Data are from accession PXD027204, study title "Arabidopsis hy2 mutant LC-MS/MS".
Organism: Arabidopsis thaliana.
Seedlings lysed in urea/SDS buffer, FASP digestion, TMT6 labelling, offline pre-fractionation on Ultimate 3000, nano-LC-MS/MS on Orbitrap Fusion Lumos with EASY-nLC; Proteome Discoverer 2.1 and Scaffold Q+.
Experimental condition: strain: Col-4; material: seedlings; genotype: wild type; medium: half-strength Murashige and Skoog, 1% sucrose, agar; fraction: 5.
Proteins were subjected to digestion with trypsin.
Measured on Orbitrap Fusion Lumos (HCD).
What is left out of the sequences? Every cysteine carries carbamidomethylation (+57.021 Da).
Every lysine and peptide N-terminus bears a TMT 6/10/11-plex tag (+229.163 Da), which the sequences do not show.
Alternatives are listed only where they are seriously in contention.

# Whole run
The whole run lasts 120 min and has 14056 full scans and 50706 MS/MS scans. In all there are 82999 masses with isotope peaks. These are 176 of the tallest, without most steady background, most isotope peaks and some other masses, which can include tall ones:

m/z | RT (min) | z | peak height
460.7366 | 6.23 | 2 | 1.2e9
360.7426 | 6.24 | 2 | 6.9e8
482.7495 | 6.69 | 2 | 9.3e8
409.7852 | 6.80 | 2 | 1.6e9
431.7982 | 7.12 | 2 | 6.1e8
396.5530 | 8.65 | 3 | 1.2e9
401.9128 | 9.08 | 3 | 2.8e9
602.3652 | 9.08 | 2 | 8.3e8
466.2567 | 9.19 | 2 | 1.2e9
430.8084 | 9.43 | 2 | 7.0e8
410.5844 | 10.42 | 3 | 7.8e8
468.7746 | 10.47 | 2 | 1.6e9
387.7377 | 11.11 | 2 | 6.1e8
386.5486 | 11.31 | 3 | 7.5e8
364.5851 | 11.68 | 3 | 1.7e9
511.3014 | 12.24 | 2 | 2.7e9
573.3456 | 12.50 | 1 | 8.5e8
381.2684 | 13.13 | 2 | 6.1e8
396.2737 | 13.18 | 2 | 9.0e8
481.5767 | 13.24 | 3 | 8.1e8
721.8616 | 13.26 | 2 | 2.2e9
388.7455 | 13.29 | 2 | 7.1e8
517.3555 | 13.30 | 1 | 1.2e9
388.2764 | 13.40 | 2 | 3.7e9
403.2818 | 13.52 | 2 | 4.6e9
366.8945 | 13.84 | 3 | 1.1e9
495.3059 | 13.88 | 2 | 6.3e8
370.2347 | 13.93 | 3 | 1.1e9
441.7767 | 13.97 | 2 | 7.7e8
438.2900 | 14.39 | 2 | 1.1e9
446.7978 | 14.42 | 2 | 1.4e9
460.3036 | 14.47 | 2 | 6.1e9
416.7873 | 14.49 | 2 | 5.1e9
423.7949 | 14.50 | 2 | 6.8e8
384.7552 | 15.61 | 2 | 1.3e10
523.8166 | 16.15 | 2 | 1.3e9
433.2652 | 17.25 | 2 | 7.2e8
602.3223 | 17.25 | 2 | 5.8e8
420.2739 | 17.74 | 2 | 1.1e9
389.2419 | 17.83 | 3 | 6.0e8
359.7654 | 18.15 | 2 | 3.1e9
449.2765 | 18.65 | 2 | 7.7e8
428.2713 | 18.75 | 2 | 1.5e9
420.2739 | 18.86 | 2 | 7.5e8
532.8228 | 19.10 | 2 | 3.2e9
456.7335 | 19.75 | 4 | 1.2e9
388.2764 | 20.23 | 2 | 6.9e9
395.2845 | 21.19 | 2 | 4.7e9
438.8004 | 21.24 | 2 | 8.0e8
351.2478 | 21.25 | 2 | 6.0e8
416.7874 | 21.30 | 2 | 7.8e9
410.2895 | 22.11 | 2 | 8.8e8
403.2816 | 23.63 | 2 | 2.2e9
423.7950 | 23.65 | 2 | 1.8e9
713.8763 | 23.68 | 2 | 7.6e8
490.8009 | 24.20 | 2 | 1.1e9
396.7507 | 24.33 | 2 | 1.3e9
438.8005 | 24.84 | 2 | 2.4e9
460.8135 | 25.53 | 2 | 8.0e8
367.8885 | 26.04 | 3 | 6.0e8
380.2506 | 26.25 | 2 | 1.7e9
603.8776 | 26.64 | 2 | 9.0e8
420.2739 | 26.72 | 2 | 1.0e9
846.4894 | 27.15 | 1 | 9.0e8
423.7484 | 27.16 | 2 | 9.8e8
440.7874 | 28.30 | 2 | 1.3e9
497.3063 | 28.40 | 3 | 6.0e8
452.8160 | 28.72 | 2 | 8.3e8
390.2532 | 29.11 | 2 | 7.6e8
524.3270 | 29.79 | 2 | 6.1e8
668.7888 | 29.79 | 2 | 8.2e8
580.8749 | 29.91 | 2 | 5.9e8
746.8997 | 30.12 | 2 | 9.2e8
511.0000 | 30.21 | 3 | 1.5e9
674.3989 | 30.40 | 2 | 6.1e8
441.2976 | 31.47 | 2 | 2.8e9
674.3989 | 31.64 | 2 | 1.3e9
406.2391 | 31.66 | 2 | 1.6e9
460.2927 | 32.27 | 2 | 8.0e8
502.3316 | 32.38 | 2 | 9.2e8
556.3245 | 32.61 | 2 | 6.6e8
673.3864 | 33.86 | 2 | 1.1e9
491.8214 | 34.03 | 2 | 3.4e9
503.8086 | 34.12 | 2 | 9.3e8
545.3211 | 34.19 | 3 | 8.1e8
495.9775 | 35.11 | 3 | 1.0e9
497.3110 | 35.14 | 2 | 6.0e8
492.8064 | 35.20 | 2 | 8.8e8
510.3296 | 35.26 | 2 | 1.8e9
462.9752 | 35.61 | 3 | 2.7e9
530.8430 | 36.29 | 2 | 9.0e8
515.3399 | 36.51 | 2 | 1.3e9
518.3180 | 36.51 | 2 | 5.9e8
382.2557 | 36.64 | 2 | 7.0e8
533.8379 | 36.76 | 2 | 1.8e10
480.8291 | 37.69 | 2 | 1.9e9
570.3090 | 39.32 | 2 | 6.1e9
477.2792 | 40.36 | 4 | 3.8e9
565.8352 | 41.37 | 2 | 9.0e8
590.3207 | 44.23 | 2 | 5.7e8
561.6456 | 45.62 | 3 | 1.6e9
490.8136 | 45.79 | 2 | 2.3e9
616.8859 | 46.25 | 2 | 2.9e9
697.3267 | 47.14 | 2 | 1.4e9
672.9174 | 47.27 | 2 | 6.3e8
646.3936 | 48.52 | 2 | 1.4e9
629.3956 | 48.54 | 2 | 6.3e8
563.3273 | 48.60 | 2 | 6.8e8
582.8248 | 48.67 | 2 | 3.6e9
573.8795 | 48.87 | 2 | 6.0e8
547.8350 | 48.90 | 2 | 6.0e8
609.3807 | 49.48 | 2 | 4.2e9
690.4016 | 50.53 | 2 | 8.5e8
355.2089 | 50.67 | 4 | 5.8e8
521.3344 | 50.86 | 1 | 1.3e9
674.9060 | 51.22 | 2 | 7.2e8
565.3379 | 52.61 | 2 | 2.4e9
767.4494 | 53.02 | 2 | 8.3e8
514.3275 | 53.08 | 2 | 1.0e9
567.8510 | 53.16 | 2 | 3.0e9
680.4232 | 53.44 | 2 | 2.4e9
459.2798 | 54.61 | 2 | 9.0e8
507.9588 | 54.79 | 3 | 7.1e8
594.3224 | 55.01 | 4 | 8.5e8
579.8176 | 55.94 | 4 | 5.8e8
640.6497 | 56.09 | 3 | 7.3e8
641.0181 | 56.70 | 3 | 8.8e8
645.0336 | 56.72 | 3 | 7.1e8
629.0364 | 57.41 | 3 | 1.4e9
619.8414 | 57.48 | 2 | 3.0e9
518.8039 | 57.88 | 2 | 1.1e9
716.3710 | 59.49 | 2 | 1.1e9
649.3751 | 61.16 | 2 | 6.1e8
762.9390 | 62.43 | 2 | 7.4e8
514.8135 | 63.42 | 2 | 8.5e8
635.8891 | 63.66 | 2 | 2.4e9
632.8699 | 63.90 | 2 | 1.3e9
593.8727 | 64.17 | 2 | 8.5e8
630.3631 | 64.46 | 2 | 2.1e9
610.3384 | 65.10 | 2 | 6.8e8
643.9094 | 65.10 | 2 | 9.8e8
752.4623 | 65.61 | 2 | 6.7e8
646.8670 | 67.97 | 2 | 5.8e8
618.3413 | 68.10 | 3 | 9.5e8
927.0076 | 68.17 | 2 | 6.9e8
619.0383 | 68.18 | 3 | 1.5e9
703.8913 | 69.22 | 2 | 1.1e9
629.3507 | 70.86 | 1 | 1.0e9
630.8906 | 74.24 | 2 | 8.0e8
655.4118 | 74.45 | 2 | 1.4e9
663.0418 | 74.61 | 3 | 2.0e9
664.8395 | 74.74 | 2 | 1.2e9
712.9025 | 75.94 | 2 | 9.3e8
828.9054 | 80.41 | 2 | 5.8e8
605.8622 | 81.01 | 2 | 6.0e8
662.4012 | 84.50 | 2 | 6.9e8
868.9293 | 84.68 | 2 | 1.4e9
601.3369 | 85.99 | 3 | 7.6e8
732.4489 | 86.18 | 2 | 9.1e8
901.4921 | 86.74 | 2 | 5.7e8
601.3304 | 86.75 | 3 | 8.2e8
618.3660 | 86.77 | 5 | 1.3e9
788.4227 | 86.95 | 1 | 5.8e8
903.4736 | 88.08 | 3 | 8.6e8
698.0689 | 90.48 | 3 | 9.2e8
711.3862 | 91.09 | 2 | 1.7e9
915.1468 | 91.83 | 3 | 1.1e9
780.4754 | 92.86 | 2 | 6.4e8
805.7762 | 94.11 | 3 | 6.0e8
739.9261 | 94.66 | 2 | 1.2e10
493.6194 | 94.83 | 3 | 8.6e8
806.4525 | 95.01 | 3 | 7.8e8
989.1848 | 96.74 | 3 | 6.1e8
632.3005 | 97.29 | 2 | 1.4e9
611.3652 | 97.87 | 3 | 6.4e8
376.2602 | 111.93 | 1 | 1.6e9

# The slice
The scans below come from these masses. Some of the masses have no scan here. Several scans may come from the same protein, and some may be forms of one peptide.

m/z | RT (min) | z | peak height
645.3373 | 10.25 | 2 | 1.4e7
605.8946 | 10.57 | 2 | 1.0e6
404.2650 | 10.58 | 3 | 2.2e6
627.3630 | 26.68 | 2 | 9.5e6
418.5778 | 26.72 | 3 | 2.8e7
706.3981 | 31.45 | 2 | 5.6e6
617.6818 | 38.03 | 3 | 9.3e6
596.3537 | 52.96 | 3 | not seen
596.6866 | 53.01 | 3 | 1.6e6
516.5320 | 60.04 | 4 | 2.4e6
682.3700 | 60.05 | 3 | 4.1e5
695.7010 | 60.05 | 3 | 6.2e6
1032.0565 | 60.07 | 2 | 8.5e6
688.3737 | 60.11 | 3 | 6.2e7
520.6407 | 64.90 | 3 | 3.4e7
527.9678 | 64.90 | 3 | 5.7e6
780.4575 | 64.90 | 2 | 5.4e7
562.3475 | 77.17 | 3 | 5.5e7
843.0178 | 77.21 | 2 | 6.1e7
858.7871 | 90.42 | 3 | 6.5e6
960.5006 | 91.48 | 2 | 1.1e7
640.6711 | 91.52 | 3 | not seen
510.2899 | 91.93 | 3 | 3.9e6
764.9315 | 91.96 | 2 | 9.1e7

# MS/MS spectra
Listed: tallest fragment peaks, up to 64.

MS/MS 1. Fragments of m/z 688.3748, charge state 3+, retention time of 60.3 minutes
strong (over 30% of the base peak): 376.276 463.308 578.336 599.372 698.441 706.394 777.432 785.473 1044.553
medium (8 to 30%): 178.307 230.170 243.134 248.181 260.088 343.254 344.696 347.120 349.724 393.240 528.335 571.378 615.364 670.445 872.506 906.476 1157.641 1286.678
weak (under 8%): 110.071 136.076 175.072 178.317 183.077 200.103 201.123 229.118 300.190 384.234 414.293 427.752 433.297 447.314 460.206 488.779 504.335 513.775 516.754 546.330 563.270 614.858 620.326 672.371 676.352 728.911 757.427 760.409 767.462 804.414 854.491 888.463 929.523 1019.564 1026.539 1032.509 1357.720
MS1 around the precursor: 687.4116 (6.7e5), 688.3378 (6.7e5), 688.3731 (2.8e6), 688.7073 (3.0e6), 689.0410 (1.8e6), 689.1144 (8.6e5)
Best candidate: LANAVSSGDLEAQDSK
How sure: 0.99
Fragment assignments: 376.276 y1+, 463.308 y2+, 578.336 y3+, 706.394 y4+, 777.432 y5+, 906.476 y6+, 1019.564 y7+, 343.254 b1+, 414.293 b2+, 528.335 b3+, 599.372 b4+, 698.441 b5+, 785.473 b6+, 872.506 b7+, 929.523 b8+, 1044.553 b9+, 1157.641 b10+, 1286.678 b11+, 1357.720 b12+, 344.696 y4-H2O++, 760.409 y5-NH3+, 888.463 y6-H2O+, 767.462 b6-H2O+, 854.491 b7-H2O+, 1026.539 b9-H2O+, 571.378 a4+, 670.445 a5+, 175.072 int SS, 200.103 int AQ, 201.123 int DL-CO, 229.118 int DL, 243.134 int LE, 260.088 int SGD, 347.120 int SSGD, 230.170 cleaved tag

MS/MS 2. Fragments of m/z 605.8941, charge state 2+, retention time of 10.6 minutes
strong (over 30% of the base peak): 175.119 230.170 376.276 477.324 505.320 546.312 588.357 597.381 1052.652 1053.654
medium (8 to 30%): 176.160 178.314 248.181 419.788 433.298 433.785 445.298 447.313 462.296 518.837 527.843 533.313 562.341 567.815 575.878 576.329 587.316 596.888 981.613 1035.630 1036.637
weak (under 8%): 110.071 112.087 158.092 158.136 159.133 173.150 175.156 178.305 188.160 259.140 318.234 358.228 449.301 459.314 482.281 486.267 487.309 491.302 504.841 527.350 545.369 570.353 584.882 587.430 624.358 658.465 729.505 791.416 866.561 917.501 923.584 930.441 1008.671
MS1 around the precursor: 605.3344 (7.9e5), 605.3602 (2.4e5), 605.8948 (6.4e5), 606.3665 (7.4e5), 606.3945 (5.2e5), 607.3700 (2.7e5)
Best candidate: KAAHGLR
How sure: 0.99
Fragment assignments: 175.119 y1+, 482.281 y4+, 624.358 y6+, 587.430 b1+, 658.465 b2+, 729.505 b3+, 866.561 b4+, 433.785 b4++, 923.584 b5+, 462.296 b5++, 518.837 b6++, 158.092 y1-NH3+, 596.888 prec-H2O++, 597.381 prec-NH3++, 110.071 Imm-H, 112.087 Imm-R-NH3, 230.170 cleaved tag

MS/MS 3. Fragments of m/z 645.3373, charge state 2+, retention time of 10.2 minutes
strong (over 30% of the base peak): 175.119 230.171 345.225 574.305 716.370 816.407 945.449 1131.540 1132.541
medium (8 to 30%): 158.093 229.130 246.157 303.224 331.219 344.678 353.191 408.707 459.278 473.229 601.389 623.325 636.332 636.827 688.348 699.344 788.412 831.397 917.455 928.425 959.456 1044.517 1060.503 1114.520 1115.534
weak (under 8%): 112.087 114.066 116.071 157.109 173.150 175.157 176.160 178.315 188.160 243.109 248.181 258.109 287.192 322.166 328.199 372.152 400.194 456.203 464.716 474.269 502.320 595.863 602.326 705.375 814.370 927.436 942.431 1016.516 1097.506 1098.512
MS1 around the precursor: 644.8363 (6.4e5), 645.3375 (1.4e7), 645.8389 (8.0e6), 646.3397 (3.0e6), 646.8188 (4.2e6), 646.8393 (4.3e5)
Best candidate: TQDNQEVAR
How sure: 0.99
Fragment assignments: 175.119 y1+, 246.157 y2+, 345.225 y3+, 474.269 y4+, 602.326 y5+, 716.370 y6+, 831.397 y7+, 959.456 y8+, 331.219 b1+, 459.278 b2+, 574.305 b3+, 688.348 b4+, 816.407 b5+, 945.449 b6+, 1044.517 b7+, 157.109 y1-H2O+, 158.093 y1-NH3+, 229.130 y2-NH3+, 328.199 y3-NH3+, 699.344 y6-NH3+, 814.370 y7-NH3+, 942.431 y8-NH3+, 927.436 b6-H2O+, 928.425 b6-NH3+, 303.224 a1+, 788.412 a5+, 917.455 a6+, 636.332 prec-H2O++, 636.827 prec-NH3++, 243.109 int NQ, 258.109 int QE, 372.152 int NQE, 112.087 Imm-R-NH3, 230.171 cleaved tag

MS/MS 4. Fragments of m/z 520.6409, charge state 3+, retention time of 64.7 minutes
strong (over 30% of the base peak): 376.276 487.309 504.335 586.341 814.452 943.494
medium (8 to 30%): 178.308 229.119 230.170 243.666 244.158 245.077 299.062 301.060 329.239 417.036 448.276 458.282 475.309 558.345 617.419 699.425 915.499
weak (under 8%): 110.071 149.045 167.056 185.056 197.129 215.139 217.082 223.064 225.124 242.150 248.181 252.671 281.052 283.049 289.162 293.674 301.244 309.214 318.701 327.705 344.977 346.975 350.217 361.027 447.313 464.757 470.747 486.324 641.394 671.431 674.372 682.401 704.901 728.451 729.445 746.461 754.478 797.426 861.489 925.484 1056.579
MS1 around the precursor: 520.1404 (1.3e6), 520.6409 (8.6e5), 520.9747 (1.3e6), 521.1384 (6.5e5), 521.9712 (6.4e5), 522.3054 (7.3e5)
Best candidate: VEQLDELQK
How sure: 0.99
Fragment assignments: 376.276 y1+, 504.335 y2+, 252.671 y2++, 617.419 y3+, 309.214 y3++, 746.461 y4+, 861.489 y5+, 329.239 b1+, 458.282 b2+, 586.341 b3+, 699.425 b4+, 814.452 b5+, 943.494 b6+, 1056.579 b7+, 486.324 y2-H2O+, 487.309 y2-NH3+, 244.158 y2-NH3++, 728.451 y4-H2O+, 682.401 b4-NH3+, 797.426 b5-NH3+, 925.484 b6-H2O+, 301.244 a1+, 558.345 a3+, 671.431 a4+, 915.499 a6+, 217.082 int DE-CO, 229.119 int LD, 242.150 int QL, 245.077 int DE, 230.170 cleaved tag

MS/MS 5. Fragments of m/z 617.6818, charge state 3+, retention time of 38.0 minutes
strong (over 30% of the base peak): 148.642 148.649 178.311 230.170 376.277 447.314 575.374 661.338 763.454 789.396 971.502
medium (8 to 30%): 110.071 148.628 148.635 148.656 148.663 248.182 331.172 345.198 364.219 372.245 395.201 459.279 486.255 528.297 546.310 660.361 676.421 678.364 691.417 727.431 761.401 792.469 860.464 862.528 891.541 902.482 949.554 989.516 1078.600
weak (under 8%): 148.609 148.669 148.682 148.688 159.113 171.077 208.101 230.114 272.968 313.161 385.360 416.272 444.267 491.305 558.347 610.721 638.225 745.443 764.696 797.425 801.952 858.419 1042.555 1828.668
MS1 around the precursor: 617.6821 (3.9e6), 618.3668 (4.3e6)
Best candidate: AASSDQLSVSTQAK
How sure: 0.99
Fragment assignments: 376.277 y1+, 447.314 y2+, 575.374 y3+, 676.421 y4+, 763.454 y5+, 862.528 y6+, 949.554 y7+, 372.245 b2+, 459.279 b3+, 546.310 b4+, 661.338 b5+, 789.396 b6+, 902.482 b7+, 989.516 b8+, 558.347 y3-NH3+, 745.443 y5-H2O+, 528.297 b4-H2O+, 971.502 b8-H2O+, 761.401 a6+, 230.114 int TQ, 230.170 cleaved tag

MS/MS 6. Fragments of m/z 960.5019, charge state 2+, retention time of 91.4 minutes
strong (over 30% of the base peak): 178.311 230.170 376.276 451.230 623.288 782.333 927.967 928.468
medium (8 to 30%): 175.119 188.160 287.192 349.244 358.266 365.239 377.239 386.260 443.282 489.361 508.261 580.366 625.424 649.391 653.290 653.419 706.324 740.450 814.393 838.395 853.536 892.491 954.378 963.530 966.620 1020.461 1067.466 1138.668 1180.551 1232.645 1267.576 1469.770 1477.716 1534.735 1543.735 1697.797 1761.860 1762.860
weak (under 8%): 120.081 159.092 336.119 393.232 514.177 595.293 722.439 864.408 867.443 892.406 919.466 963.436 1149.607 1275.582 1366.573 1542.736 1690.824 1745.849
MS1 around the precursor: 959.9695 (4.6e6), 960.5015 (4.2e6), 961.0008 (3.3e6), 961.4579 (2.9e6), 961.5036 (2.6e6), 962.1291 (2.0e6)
Best candidate: GVGPISLIGDESDFER
How sure: 0.99
Fragment assignments: 175.119 y1+, 451.230 y3+, 653.290 y5+, 782.333 y6+, 954.378 y8+, 1067.466 y9+, 1180.551 y10+, 1267.576 y11+, 1477.716 y13+, 1534.735 y14+, 287.192 b1+, 386.260 b2+, 443.282 b3+, 653.419 b5+, 740.450 b6+, 853.536 b7+, 966.620 b8+, 1138.668 b10+, 1469.770 b13+, 722.439 b6-H2O+, 358.266 a2+, 625.424 a5+, 120.081 Imm-F, 230.170 cleaved tag

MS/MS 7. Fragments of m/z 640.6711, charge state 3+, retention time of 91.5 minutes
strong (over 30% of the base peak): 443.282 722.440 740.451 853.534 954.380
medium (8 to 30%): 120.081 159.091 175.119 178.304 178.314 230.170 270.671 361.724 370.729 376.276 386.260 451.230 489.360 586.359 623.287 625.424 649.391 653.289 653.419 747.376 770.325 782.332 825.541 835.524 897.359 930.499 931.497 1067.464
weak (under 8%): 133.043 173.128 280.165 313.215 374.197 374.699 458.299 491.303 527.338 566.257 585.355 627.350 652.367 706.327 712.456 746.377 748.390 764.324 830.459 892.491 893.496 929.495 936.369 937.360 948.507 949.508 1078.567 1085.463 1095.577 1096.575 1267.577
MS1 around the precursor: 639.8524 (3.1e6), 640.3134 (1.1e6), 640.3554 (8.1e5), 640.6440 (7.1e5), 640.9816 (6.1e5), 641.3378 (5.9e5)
Same neutral mass as scan 6, in a different charge state and at about the same time. Shared peaks include that scan's b7+, y1+, y3+, y5+, y6+, y8+, y9+ and y11+.
Best candidate: GVGPISLIGDESDFER
How sure: 0.99
Fragment assignments: 175.119 y1+, 451.230 y3+, 566.257 y4+, 653.289 y5+, 782.332 y6+, 897.359 y7+, 954.380 y8+, 1067.464 y9+, 1267.577 y11+, 386.260 b2+, 443.282 b3+, 653.419 b5+, 740.451 b6+, 853.534 b7+, 764.324 y6-H2O+, 936.369 y8-H2O+, 937.360 y8-NH3+, 722.440 b6-H2O+, 835.524 b7-H2O+, 625.424 a5+, 712.456 a6+, 825.541 a7+, 120.081 Imm-F, 230.170 cleaved tag
Probable co-eluting peptide: YDDM(+15.99)WAGWCIK, charge 3, m/z 640.31; its peaks: 376.276 y1+, 489.360 y2+, 623.287 b3+, 649.391 y3+, 770.325 b4+, 892.491 y5+

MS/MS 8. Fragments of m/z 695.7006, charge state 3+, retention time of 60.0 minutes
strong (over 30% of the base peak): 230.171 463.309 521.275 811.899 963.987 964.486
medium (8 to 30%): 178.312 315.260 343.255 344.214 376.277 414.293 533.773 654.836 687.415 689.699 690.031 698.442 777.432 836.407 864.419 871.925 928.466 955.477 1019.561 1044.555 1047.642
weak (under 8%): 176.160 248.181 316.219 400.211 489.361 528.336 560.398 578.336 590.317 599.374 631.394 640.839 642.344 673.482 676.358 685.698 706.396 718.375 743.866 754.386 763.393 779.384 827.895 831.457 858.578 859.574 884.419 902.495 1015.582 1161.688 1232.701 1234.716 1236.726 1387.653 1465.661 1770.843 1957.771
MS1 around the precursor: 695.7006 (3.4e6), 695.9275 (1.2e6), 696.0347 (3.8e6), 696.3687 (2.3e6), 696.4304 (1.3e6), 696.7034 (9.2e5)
Best candidate: no confident match

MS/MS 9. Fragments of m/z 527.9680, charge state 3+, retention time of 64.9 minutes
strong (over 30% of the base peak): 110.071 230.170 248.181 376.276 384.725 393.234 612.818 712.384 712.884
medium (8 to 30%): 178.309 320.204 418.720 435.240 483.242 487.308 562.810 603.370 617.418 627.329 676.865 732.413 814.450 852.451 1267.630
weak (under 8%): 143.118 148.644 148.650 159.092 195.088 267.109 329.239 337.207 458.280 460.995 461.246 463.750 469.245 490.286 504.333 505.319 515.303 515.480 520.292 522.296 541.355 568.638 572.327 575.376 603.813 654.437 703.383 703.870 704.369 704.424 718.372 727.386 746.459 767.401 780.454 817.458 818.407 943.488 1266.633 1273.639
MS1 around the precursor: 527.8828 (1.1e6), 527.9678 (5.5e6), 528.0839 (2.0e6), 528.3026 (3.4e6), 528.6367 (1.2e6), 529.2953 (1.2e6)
Compared with scan 4, this peptide measures about 21.98 Da heavier. Shared peaks include scan 4's b1+, b2+, b5+, y1+, y2+ and y3+.
Best candidate: VEQLDELQK with a sodium ion in place of a proton (+21.982 Da); the site is not settled
How sure: 0.90
Fragment assignments: 376.276 y1+, 504.333 y2+, 617.418 y3+, 384.725 y4++, 562.810 y7++, 627.329 y8++, 329.239 b1+, 458.280 b2+, 814.450 b5+, 487.308 y2-NH3+, 522.296 prec-NH3+++, 230.170 cleaved tag

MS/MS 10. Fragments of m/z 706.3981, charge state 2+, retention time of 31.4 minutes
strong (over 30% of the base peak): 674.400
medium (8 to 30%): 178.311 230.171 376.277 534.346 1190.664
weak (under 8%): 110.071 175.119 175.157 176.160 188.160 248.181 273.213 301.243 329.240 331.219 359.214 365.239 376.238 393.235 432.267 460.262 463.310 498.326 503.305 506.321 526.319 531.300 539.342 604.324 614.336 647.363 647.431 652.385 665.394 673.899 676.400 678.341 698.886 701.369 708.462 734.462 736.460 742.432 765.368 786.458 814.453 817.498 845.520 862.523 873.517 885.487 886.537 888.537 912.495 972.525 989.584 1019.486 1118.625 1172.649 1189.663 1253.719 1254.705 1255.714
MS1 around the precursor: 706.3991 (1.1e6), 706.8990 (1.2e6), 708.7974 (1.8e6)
Best candidate: ETAM(+15.99)SIASK
How sure: 0.99
Fragment assignments: 376.277 y1+, 463.310 y2+, 534.346 y3+, 647.431 y4+, 734.462 y5+, 359.214 b1+, 460.262 b2+, 531.300 b3+, 678.341 b4+, 765.368 b5+, 817.498 y6-CH4SO+, 888.537 y7-CH4SO+, 989.584 y8-CH4SO+, 614.336 b4-CH4SO+, 701.369 b5-CH4SO+, 814.453 b6-CH4SO+, 885.487 b7-CH4SO+, 972.525 b8-CH4SO+, 331.219 a1+, 432.267 a2+, 503.305 a3+, 674.400 prec-CH4SO++, 230.171 cleaved tag

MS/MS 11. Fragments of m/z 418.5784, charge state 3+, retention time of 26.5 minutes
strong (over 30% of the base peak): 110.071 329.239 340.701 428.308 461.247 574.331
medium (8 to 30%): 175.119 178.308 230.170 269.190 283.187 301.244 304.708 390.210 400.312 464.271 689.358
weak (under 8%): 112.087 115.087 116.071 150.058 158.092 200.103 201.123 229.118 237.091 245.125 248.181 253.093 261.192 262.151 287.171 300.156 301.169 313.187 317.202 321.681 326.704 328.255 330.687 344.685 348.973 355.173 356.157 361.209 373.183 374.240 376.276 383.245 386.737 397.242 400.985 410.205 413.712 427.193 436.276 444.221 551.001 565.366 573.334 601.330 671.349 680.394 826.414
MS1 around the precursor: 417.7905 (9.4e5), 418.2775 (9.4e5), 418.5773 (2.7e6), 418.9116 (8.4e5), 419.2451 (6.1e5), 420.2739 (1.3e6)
Best candidate: VVHDLAQSR
How sure: 0.99
Fragment assignments: 175.119 y1+, 262.151 y2+, 390.210 y3+, 461.247 y4+, 574.331 y5+, 689.358 y6+, 826.414 y7+, 413.712 y7++, 329.239 b1+, 428.308 b2+, 565.366 b3+, 283.187 b3++, 680.394 b4+, 340.701 b4++, 397.242 b5++, 158.092 y1-NH3+, 245.125 y2-NH3+, 373.183 y3-NH3+, 444.221 y4-NH3+, 671.349 y6-H2O+, 301.244 a1+, 400.312 a2+, 200.103 int AQ, 201.123 int DL-CO, 229.118 int DL, 253.093 int HD, 300.156 int DLA, 313.187 int LAQ, 110.071 Imm-H, 112.087 Imm-R-NH3, 230.170 cleaved tag

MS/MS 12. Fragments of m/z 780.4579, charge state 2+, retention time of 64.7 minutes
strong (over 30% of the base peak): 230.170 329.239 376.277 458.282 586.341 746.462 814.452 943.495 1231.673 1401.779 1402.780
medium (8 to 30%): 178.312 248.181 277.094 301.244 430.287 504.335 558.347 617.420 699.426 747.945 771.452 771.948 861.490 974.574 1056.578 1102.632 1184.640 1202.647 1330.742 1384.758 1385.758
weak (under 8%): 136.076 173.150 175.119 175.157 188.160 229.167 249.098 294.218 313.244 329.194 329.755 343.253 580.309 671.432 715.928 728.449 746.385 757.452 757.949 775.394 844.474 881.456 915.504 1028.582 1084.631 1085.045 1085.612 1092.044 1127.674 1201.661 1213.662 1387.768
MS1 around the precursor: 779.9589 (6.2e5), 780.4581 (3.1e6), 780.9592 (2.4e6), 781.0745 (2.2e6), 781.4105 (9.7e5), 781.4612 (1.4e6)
The same neutral mass as scan 4, in a different charge state and at about the same time. Recurring here: scan 4's b5+, b6+, b7+, y1+, y2+, y3+, y4+ and y5+.
Best candidate: VEQLDELQK
How sure: 0.99
Fragment assignments: 376.277 y1+, 504.335 y2+, 617.420 y3+, 746.462 y4+, 861.490 y5+, 974.574 y6+, 1102.632 y7+, 1231.673 y8+, 329.239 b1+, 458.282 b2+, 586.341 b3+, 699.426 b4+, 814.452 b5+, 943.495 b6+, 1056.578 b7+, 1184.640 b8+, 728.449 y4-H2O+, 1084.631 y7-H2O+, 1085.612 y7-NH3+, 1213.662 y8-H2O+, 301.244 a1+, 430.287 a2+, 558.347 a3+, 671.432 a4+, 915.504 a6+, 1028.582 a7+, 771.452 prec-H2O++, 771.948 prec-NH3++, 230.170 cleaved tag

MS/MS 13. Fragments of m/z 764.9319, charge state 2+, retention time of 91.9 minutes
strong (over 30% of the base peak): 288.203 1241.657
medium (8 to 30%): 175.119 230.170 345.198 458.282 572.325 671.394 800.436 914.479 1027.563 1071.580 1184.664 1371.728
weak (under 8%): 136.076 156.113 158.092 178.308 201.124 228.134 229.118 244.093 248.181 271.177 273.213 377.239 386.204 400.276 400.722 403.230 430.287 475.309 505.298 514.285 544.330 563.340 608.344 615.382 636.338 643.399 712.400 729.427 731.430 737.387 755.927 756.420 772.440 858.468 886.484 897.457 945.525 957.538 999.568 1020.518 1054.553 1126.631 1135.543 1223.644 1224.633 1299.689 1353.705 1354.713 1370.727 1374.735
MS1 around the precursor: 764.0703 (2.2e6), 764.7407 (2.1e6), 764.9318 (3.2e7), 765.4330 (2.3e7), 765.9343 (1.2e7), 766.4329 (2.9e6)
Best candidate: DINVENLVDLR
How sure: 0.99
Fragment assignments: 175.119 y1+, 288.203 y2+, 403.230 y3+, 615.382 y5+, 729.427 y6+, 858.468 y7+, 957.538 y8+, 1071.580 y9+, 1184.664 y10+, 345.198 b1+, 458.282 b2+, 572.325 b3+, 671.394 b4+, 800.436 b5+, 914.479 b6+, 1027.563 b7+, 1126.631 b8+, 1241.657 b9+, 158.092 y1-NH3+, 271.177 y2-NH3+, 386.204 y3-NH3+, 712.400 y6-NH3+, 1054.553 y9-NH3+, 897.457 b6-NH3+, 1223.644 b9-H2O+, 1224.633 b9-NH3+, 430.287 a2+, 544.330 a3+, 643.399 a4+, 772.440 a5+, 886.484 a6+, 999.568 a7+, 755.927 prec-H2O++, 756.420 prec-NH3++, 201.124 int VE-CO, 228.134 int IN, 229.118 int VE, 244.093 int EN, 230.170 cleaved tag
Probable co-eluting peptide: GIYPAVDPLDSTSTMLQPR, charge 3, m/z 764.07; its peaks: 400.276 b2+, 563.340 b3+, 731.430 b5+, 945.525 b7+, 1020.518 y9+, 1135.543 y10+

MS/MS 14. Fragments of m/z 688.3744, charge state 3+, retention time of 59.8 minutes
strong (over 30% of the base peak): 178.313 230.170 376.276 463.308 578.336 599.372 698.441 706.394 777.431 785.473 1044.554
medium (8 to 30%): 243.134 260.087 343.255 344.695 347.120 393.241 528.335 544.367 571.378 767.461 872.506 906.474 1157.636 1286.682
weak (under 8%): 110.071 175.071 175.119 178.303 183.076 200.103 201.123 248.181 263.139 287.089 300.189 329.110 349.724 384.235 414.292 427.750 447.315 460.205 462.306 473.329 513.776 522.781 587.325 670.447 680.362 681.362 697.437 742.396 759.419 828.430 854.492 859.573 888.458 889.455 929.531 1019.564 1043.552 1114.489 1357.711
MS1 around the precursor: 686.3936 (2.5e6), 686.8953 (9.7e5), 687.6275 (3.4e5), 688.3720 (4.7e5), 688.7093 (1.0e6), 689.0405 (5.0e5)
Same precursor as scan 1. The peaks in common include that scan's b12+, y1+, y2+, y3+, y4+, y5+, y6+ and y7+.
Best candidate: LANAVSSGDLEAQDSK
How sure: 0.99
Fragment assignments: 376.276 y1+, 463.308 y2+, 578.336 y3+, 706.394 y4+, 777.431 y5+, 906.474 y6+, 1019.564 y7+, 343.255 b1+, 414.292 b2+, 528.335 b3+, 599.372 b4+, 698.441 b5+, 785.473 b6+, 872.506 b7+, 929.531 b8+, 1044.554 b9+, 1157.636 b10+, 1286.682 b11+, 1357.711 b12+, 344.695 y4-H2O++, 759.419 y5-H2O+, 888.458 y6-H2O+, 889.455 y6-NH3+, 767.461 b6-H2O+, 854.492 b7-H2O+, 571.378 a4+, 670.447 a5+, 175.071 int SS, 200.103 int AQ, 243.134 int LE, 260.087 int SGD, 347.120 int SSGD, 230.170 cleaved tag

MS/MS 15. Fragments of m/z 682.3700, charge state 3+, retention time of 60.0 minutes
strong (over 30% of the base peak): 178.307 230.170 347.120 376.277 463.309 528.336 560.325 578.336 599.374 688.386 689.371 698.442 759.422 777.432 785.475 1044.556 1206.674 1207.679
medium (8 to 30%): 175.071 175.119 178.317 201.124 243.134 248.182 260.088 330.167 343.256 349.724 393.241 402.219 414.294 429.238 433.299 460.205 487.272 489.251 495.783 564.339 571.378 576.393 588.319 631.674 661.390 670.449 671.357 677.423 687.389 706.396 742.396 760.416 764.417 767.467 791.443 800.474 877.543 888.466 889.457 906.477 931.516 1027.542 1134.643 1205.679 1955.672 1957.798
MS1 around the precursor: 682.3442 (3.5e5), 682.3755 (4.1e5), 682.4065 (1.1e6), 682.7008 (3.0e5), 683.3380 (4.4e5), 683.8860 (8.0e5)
Best candidate: no reliable match

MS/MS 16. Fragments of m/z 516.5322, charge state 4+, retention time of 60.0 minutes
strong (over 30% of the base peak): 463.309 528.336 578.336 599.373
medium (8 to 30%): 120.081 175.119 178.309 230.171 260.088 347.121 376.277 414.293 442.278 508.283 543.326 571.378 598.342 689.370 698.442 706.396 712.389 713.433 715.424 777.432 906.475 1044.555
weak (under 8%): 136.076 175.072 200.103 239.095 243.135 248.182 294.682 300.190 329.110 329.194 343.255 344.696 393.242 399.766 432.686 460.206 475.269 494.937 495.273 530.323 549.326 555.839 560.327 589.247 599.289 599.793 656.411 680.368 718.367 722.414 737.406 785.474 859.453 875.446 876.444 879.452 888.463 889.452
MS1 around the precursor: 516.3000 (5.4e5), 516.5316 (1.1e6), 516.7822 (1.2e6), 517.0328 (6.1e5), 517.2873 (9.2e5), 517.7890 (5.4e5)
Same neutral mass as scan 14, at another charge and at about the same time. The peaks in common include scan 14's b6+, b9+, y1+, y2+, y3+, y4+, y5+ and y6+.
Best candidate: LANAVSSGDLEAQDSK
How sure: 0.99
Fragment assignments: 376.277 y1+, 463.309 y2+, 578.336 y3+, 706.396 y4+, 777.432 y5+, 906.475 y6+, 343.255 b1+, 414.293 b2+, 528.336 b3+, 599.373 b4+, 698.442 b5+, 785.474 b6+, 1044.555 b9+, 560.327 y3-H2O+, 689.370 y4-NH3+, 344.696 y4-H2O++, 888.463 y6-H2O+, 889.452 y6-NH3+, 571.378 a4+, 175.072 int SS, 200.103 int AQ, 243.135 int LE, 260.088 int SGD, 347.121 int SSGD, 230.171 cleaved tag

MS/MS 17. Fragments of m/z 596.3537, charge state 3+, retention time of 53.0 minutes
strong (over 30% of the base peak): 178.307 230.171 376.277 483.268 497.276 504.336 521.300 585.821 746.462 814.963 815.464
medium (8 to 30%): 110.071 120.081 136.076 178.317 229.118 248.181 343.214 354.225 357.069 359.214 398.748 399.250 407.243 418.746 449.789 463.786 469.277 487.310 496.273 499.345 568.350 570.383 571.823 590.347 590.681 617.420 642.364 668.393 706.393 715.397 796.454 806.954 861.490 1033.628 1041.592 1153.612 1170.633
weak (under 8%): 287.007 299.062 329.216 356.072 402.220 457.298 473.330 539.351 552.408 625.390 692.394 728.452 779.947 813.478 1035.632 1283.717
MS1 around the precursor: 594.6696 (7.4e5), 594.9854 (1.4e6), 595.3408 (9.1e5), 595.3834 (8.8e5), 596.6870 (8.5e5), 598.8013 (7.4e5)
Compared with scan 12, this peptide measures about 227.14 Da heavier. The peaks in common include scan 12's y1+, y2+, y3+, y4+ and y5+. Shifted by that mass: that scan's b3+ to 813.478 (b5+ here), b5+ to 1041.592 (b7+ here), b6+ to 1170.633 (b8+ here), b7+ to 1283.717 (b9+ here).
Best candidate: ARVEQLDELQK
How sure: 0.99
Fragment assignments: 376.277 y1+, 504.336 y2+, 617.420 y3+, 746.462 y4+, 861.490 y5+, 343.214 b4++, 813.478 b5+, 407.243 b5++, 463.786 b6++, 1041.592 b7+, 521.300 b7++, 1170.633 b8+, 585.821 b8++, 1283.717 b9+, 642.364 b9++, 706.393 b10++, 487.310 y2-NH3+, 728.452 y4-H2O+, 539.351 b3-NH3+, 668.393 b4-NH3+, 796.454 b5-NH3+, 1153.612 b8-NH3+, 590.347 prec-H2O+++, 590.681 prec-NH3+++, 229.118 int VE, 230.171 cleaved tag

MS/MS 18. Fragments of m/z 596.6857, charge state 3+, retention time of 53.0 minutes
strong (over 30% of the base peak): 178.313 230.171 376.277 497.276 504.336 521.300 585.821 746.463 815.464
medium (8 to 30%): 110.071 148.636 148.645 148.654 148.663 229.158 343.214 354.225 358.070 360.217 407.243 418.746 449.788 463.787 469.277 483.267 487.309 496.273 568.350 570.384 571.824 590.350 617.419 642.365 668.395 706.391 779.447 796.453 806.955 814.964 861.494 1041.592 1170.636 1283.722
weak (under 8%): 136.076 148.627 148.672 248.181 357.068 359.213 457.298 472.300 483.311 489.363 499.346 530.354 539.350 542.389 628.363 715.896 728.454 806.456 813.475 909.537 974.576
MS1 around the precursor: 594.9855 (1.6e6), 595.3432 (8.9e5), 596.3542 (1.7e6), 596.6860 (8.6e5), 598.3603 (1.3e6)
Best candidate: ARVEQLDELQK isolated at M+1
How sure: 0.99
Fragment assignments: 376.277 y1+, 504.336 y2+, 617.419 y3+, 746.463 y4+, 861.494 y5+, 974.576 y6+, 229.158 b2++, 343.214 b4++, 813.475 b5+, 407.243 b5++, 463.787 b6++, 1041.592 b7+, 521.300 b7++, 1170.636 b8+, 585.821 b8++, 1283.722 b9+, 642.365 b9++, 706.391 b10++, 487.309 y2-NH3+, 728.454 y4-H2O+, 539.350 b3-NH3+, 668.395 b4-NH3+, 796.453 b5-NH3+, 909.537 b6-NH3+, 590.350 prec-H2O+++, 230.171 cleaved tag

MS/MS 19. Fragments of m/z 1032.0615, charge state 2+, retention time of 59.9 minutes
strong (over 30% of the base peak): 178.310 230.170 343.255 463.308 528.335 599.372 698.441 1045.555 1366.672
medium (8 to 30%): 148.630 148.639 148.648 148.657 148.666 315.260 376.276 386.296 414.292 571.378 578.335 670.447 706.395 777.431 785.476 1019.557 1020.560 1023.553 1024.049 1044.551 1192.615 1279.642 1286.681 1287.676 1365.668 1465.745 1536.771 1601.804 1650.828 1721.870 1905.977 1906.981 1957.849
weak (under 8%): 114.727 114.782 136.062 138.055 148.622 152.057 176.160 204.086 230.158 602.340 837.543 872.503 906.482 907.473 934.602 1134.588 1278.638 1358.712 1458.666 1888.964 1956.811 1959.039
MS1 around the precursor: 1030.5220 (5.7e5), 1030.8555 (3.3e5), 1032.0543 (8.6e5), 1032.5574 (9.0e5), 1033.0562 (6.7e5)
The same neutral mass as scan 1, in a different charge state and at about the same time. The peaks in common include scan 1's b11+, y1+, y2+, y3+, y4+, y5+, y6+ and y7+.
Best candidate: LANAVSSGDLEAQDSK
How sure: 0.99
Fragment assignments: 376.276 y1+, 463.308 y2+, 578.335 y3+, 706.395 y4+, 777.431 y5+, 906.482 y6+, 1019.557 y7+, 1134.588 y8+, 1278.638 y10+, 1365.668 y11+, 343.255 b1+, 414.292 b2+, 528.335 b3+, 599.372 b4+, 698.441 b5+, 785.476 b6+, 872.503 b7+, 1044.551 b9+, 1286.681 b11+, 315.260 a1+, 386.296 a2+, 571.378 a4+, 670.447 a5+, 230.170 cleaved tag, 1287.676 b11+ isotope

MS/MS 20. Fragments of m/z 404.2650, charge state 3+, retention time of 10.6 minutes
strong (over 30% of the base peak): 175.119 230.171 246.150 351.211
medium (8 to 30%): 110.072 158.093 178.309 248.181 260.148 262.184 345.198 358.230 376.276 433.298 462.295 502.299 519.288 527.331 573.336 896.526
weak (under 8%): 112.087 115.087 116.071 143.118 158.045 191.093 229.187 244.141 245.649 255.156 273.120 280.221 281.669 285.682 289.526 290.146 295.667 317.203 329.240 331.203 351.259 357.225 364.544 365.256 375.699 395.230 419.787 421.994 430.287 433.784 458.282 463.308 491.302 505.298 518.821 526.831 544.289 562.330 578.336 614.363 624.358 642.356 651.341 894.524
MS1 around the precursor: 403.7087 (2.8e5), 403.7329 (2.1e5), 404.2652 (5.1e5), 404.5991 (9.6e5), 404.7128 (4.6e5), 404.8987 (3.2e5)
Same neutral mass as scan 2, at another charge and at about the same time. Shared peaks include scan 2's b4++, b5++, y1+ and y6+.
Best candidate: KAAHGLR
How sure: 0.95
Fragment assignments: 175.119 y1+, 624.358 y6+, 365.256 b3++, 433.784 b4++, 462.295 b5++, 158.093 y1-NH3+, 110.072 Imm-H, 112.087 Imm-R-NH3, 230.171 cleaved tag

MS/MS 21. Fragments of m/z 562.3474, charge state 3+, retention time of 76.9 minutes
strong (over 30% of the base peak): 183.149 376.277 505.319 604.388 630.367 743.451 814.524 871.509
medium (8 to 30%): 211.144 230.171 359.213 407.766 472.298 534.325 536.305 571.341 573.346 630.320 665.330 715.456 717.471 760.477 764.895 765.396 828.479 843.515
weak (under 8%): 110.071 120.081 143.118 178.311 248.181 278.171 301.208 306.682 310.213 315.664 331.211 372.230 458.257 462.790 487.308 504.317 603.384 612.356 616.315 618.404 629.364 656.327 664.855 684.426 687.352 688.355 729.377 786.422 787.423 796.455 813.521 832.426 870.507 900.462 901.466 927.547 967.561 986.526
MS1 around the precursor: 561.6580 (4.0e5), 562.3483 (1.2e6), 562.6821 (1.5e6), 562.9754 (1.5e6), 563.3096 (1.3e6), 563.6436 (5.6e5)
Best candidate: ELTGLQPIVEK
How sure: 0.99
Fragment assignments: 376.277 y1+, 505.319 y2+, 604.388 y3+, 717.471 y4+, 814.524 y5+, 407.766 y5++, 359.213 b1+, 472.298 b2+, 573.346 b3+, 630.367 b4+, 743.451 b5+, 871.509 b6+, 487.308 y2-H2O+, 462.790 y6-H2O++, 612.356 b4-H2O+, 715.456 a5+, 843.515 a6+, 183.149 int PI-CO, 211.144 int PI, 310.213 int PIV, 230.171 cleaved tag

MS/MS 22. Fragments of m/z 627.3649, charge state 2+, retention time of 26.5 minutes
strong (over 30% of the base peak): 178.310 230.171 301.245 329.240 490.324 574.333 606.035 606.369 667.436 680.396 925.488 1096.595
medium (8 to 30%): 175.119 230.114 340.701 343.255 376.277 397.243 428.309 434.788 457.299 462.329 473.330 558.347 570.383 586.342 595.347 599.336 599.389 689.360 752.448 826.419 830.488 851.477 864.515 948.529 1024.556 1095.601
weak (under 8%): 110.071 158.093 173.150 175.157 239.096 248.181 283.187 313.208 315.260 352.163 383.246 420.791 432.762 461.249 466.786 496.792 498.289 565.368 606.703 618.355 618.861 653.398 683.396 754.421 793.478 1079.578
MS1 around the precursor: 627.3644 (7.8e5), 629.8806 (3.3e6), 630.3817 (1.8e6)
Same neutral mass as scan 11, at another charge and at about the same time. The peaks in common include scan 11's b4+, b4++, b5++, y1+, y4+, y5+, y6+ and y7+.
Best candidate: VVHDLAQSR
How sure: 0.99
Fragment assignments: 175.119 y1+, 461.249 y4+, 574.333 y5+, 689.360 y6+, 826.419 y7+, 925.488 y8+, 329.240 b1+, 428.309 b2+, 565.368 b3+, 680.396 b4+, 340.701 b4++, 793.478 b5+, 397.243 b5++, 864.515 b6+, 432.762 b6++, 496.792 b7++, 158.093 y1-NH3+, 301.245 a1+, 618.355 prec-H2O++, 352.163 int VHD, 110.071 Imm-H, 230.171 cleaved tag, 618.861 prec-H2O++ isotope

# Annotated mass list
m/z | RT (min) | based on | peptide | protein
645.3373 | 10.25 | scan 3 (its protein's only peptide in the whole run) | TQDNQEVAR | GAE6 (rests on one peptide)
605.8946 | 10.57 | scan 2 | KAAHGLR | TIC110
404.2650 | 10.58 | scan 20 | KAAHGLR | TIC110
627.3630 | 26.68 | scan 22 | VVHDLAQSR | TIC110
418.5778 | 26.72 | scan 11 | VVHDLAQSR | TIC110
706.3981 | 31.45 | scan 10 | ETAM(+15.99)SIASK | TIC110
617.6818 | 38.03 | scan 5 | AASSDQLSVSTQAK | TIC110
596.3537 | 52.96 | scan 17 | ARVEQLDELQK | TIC110
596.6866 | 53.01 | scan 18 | ARVEQLDELQK isolated at M+1 | TIC110
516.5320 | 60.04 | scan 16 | LANAVSSGDLEAQDSK | TIC110
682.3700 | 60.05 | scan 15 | not assigned | -
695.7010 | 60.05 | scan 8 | not assigned | -
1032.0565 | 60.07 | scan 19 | LANAVSSGDLEAQDSK | TIC110
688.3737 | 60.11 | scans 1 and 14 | LANAVSSGDLEAQDSK | TIC110
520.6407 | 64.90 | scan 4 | VEQLDELQK | TIC110
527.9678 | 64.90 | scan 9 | VEQLDELQK and a sodium ion in place of a proton (+21.982 Da), position not fixed by the fragments | TIC110
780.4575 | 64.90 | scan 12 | VEQLDELQK | TIC110
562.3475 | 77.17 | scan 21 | ELTGLQPIVEK | TIC110
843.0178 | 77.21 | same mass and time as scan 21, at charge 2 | ELTGLQPIVEK | TIC110
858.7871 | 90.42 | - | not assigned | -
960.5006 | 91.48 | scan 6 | GVGPISLIGDESDFER | TIC110
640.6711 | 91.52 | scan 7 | GVGPISLIGDESDFER | TIC110
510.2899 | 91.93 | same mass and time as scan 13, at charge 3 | DINVENLVDLR | TIC110
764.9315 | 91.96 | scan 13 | DINVENLVDLR | TIC110

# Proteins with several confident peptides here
- Scans 1, 2, 4, 5, 6, 7, 9, 10, 11, 12, 13, 14, 16, 17, 18, 19, 20, 21 and 22: 10 peptides of Protein TIC110, chloroplastic (TIC110, Q8LPR9). These scans cover residues 53-66, 76-86, 315-325, 403-418, 478-493, 591-597, 601-609, 796-806 and 906-914 of its 1016 residues.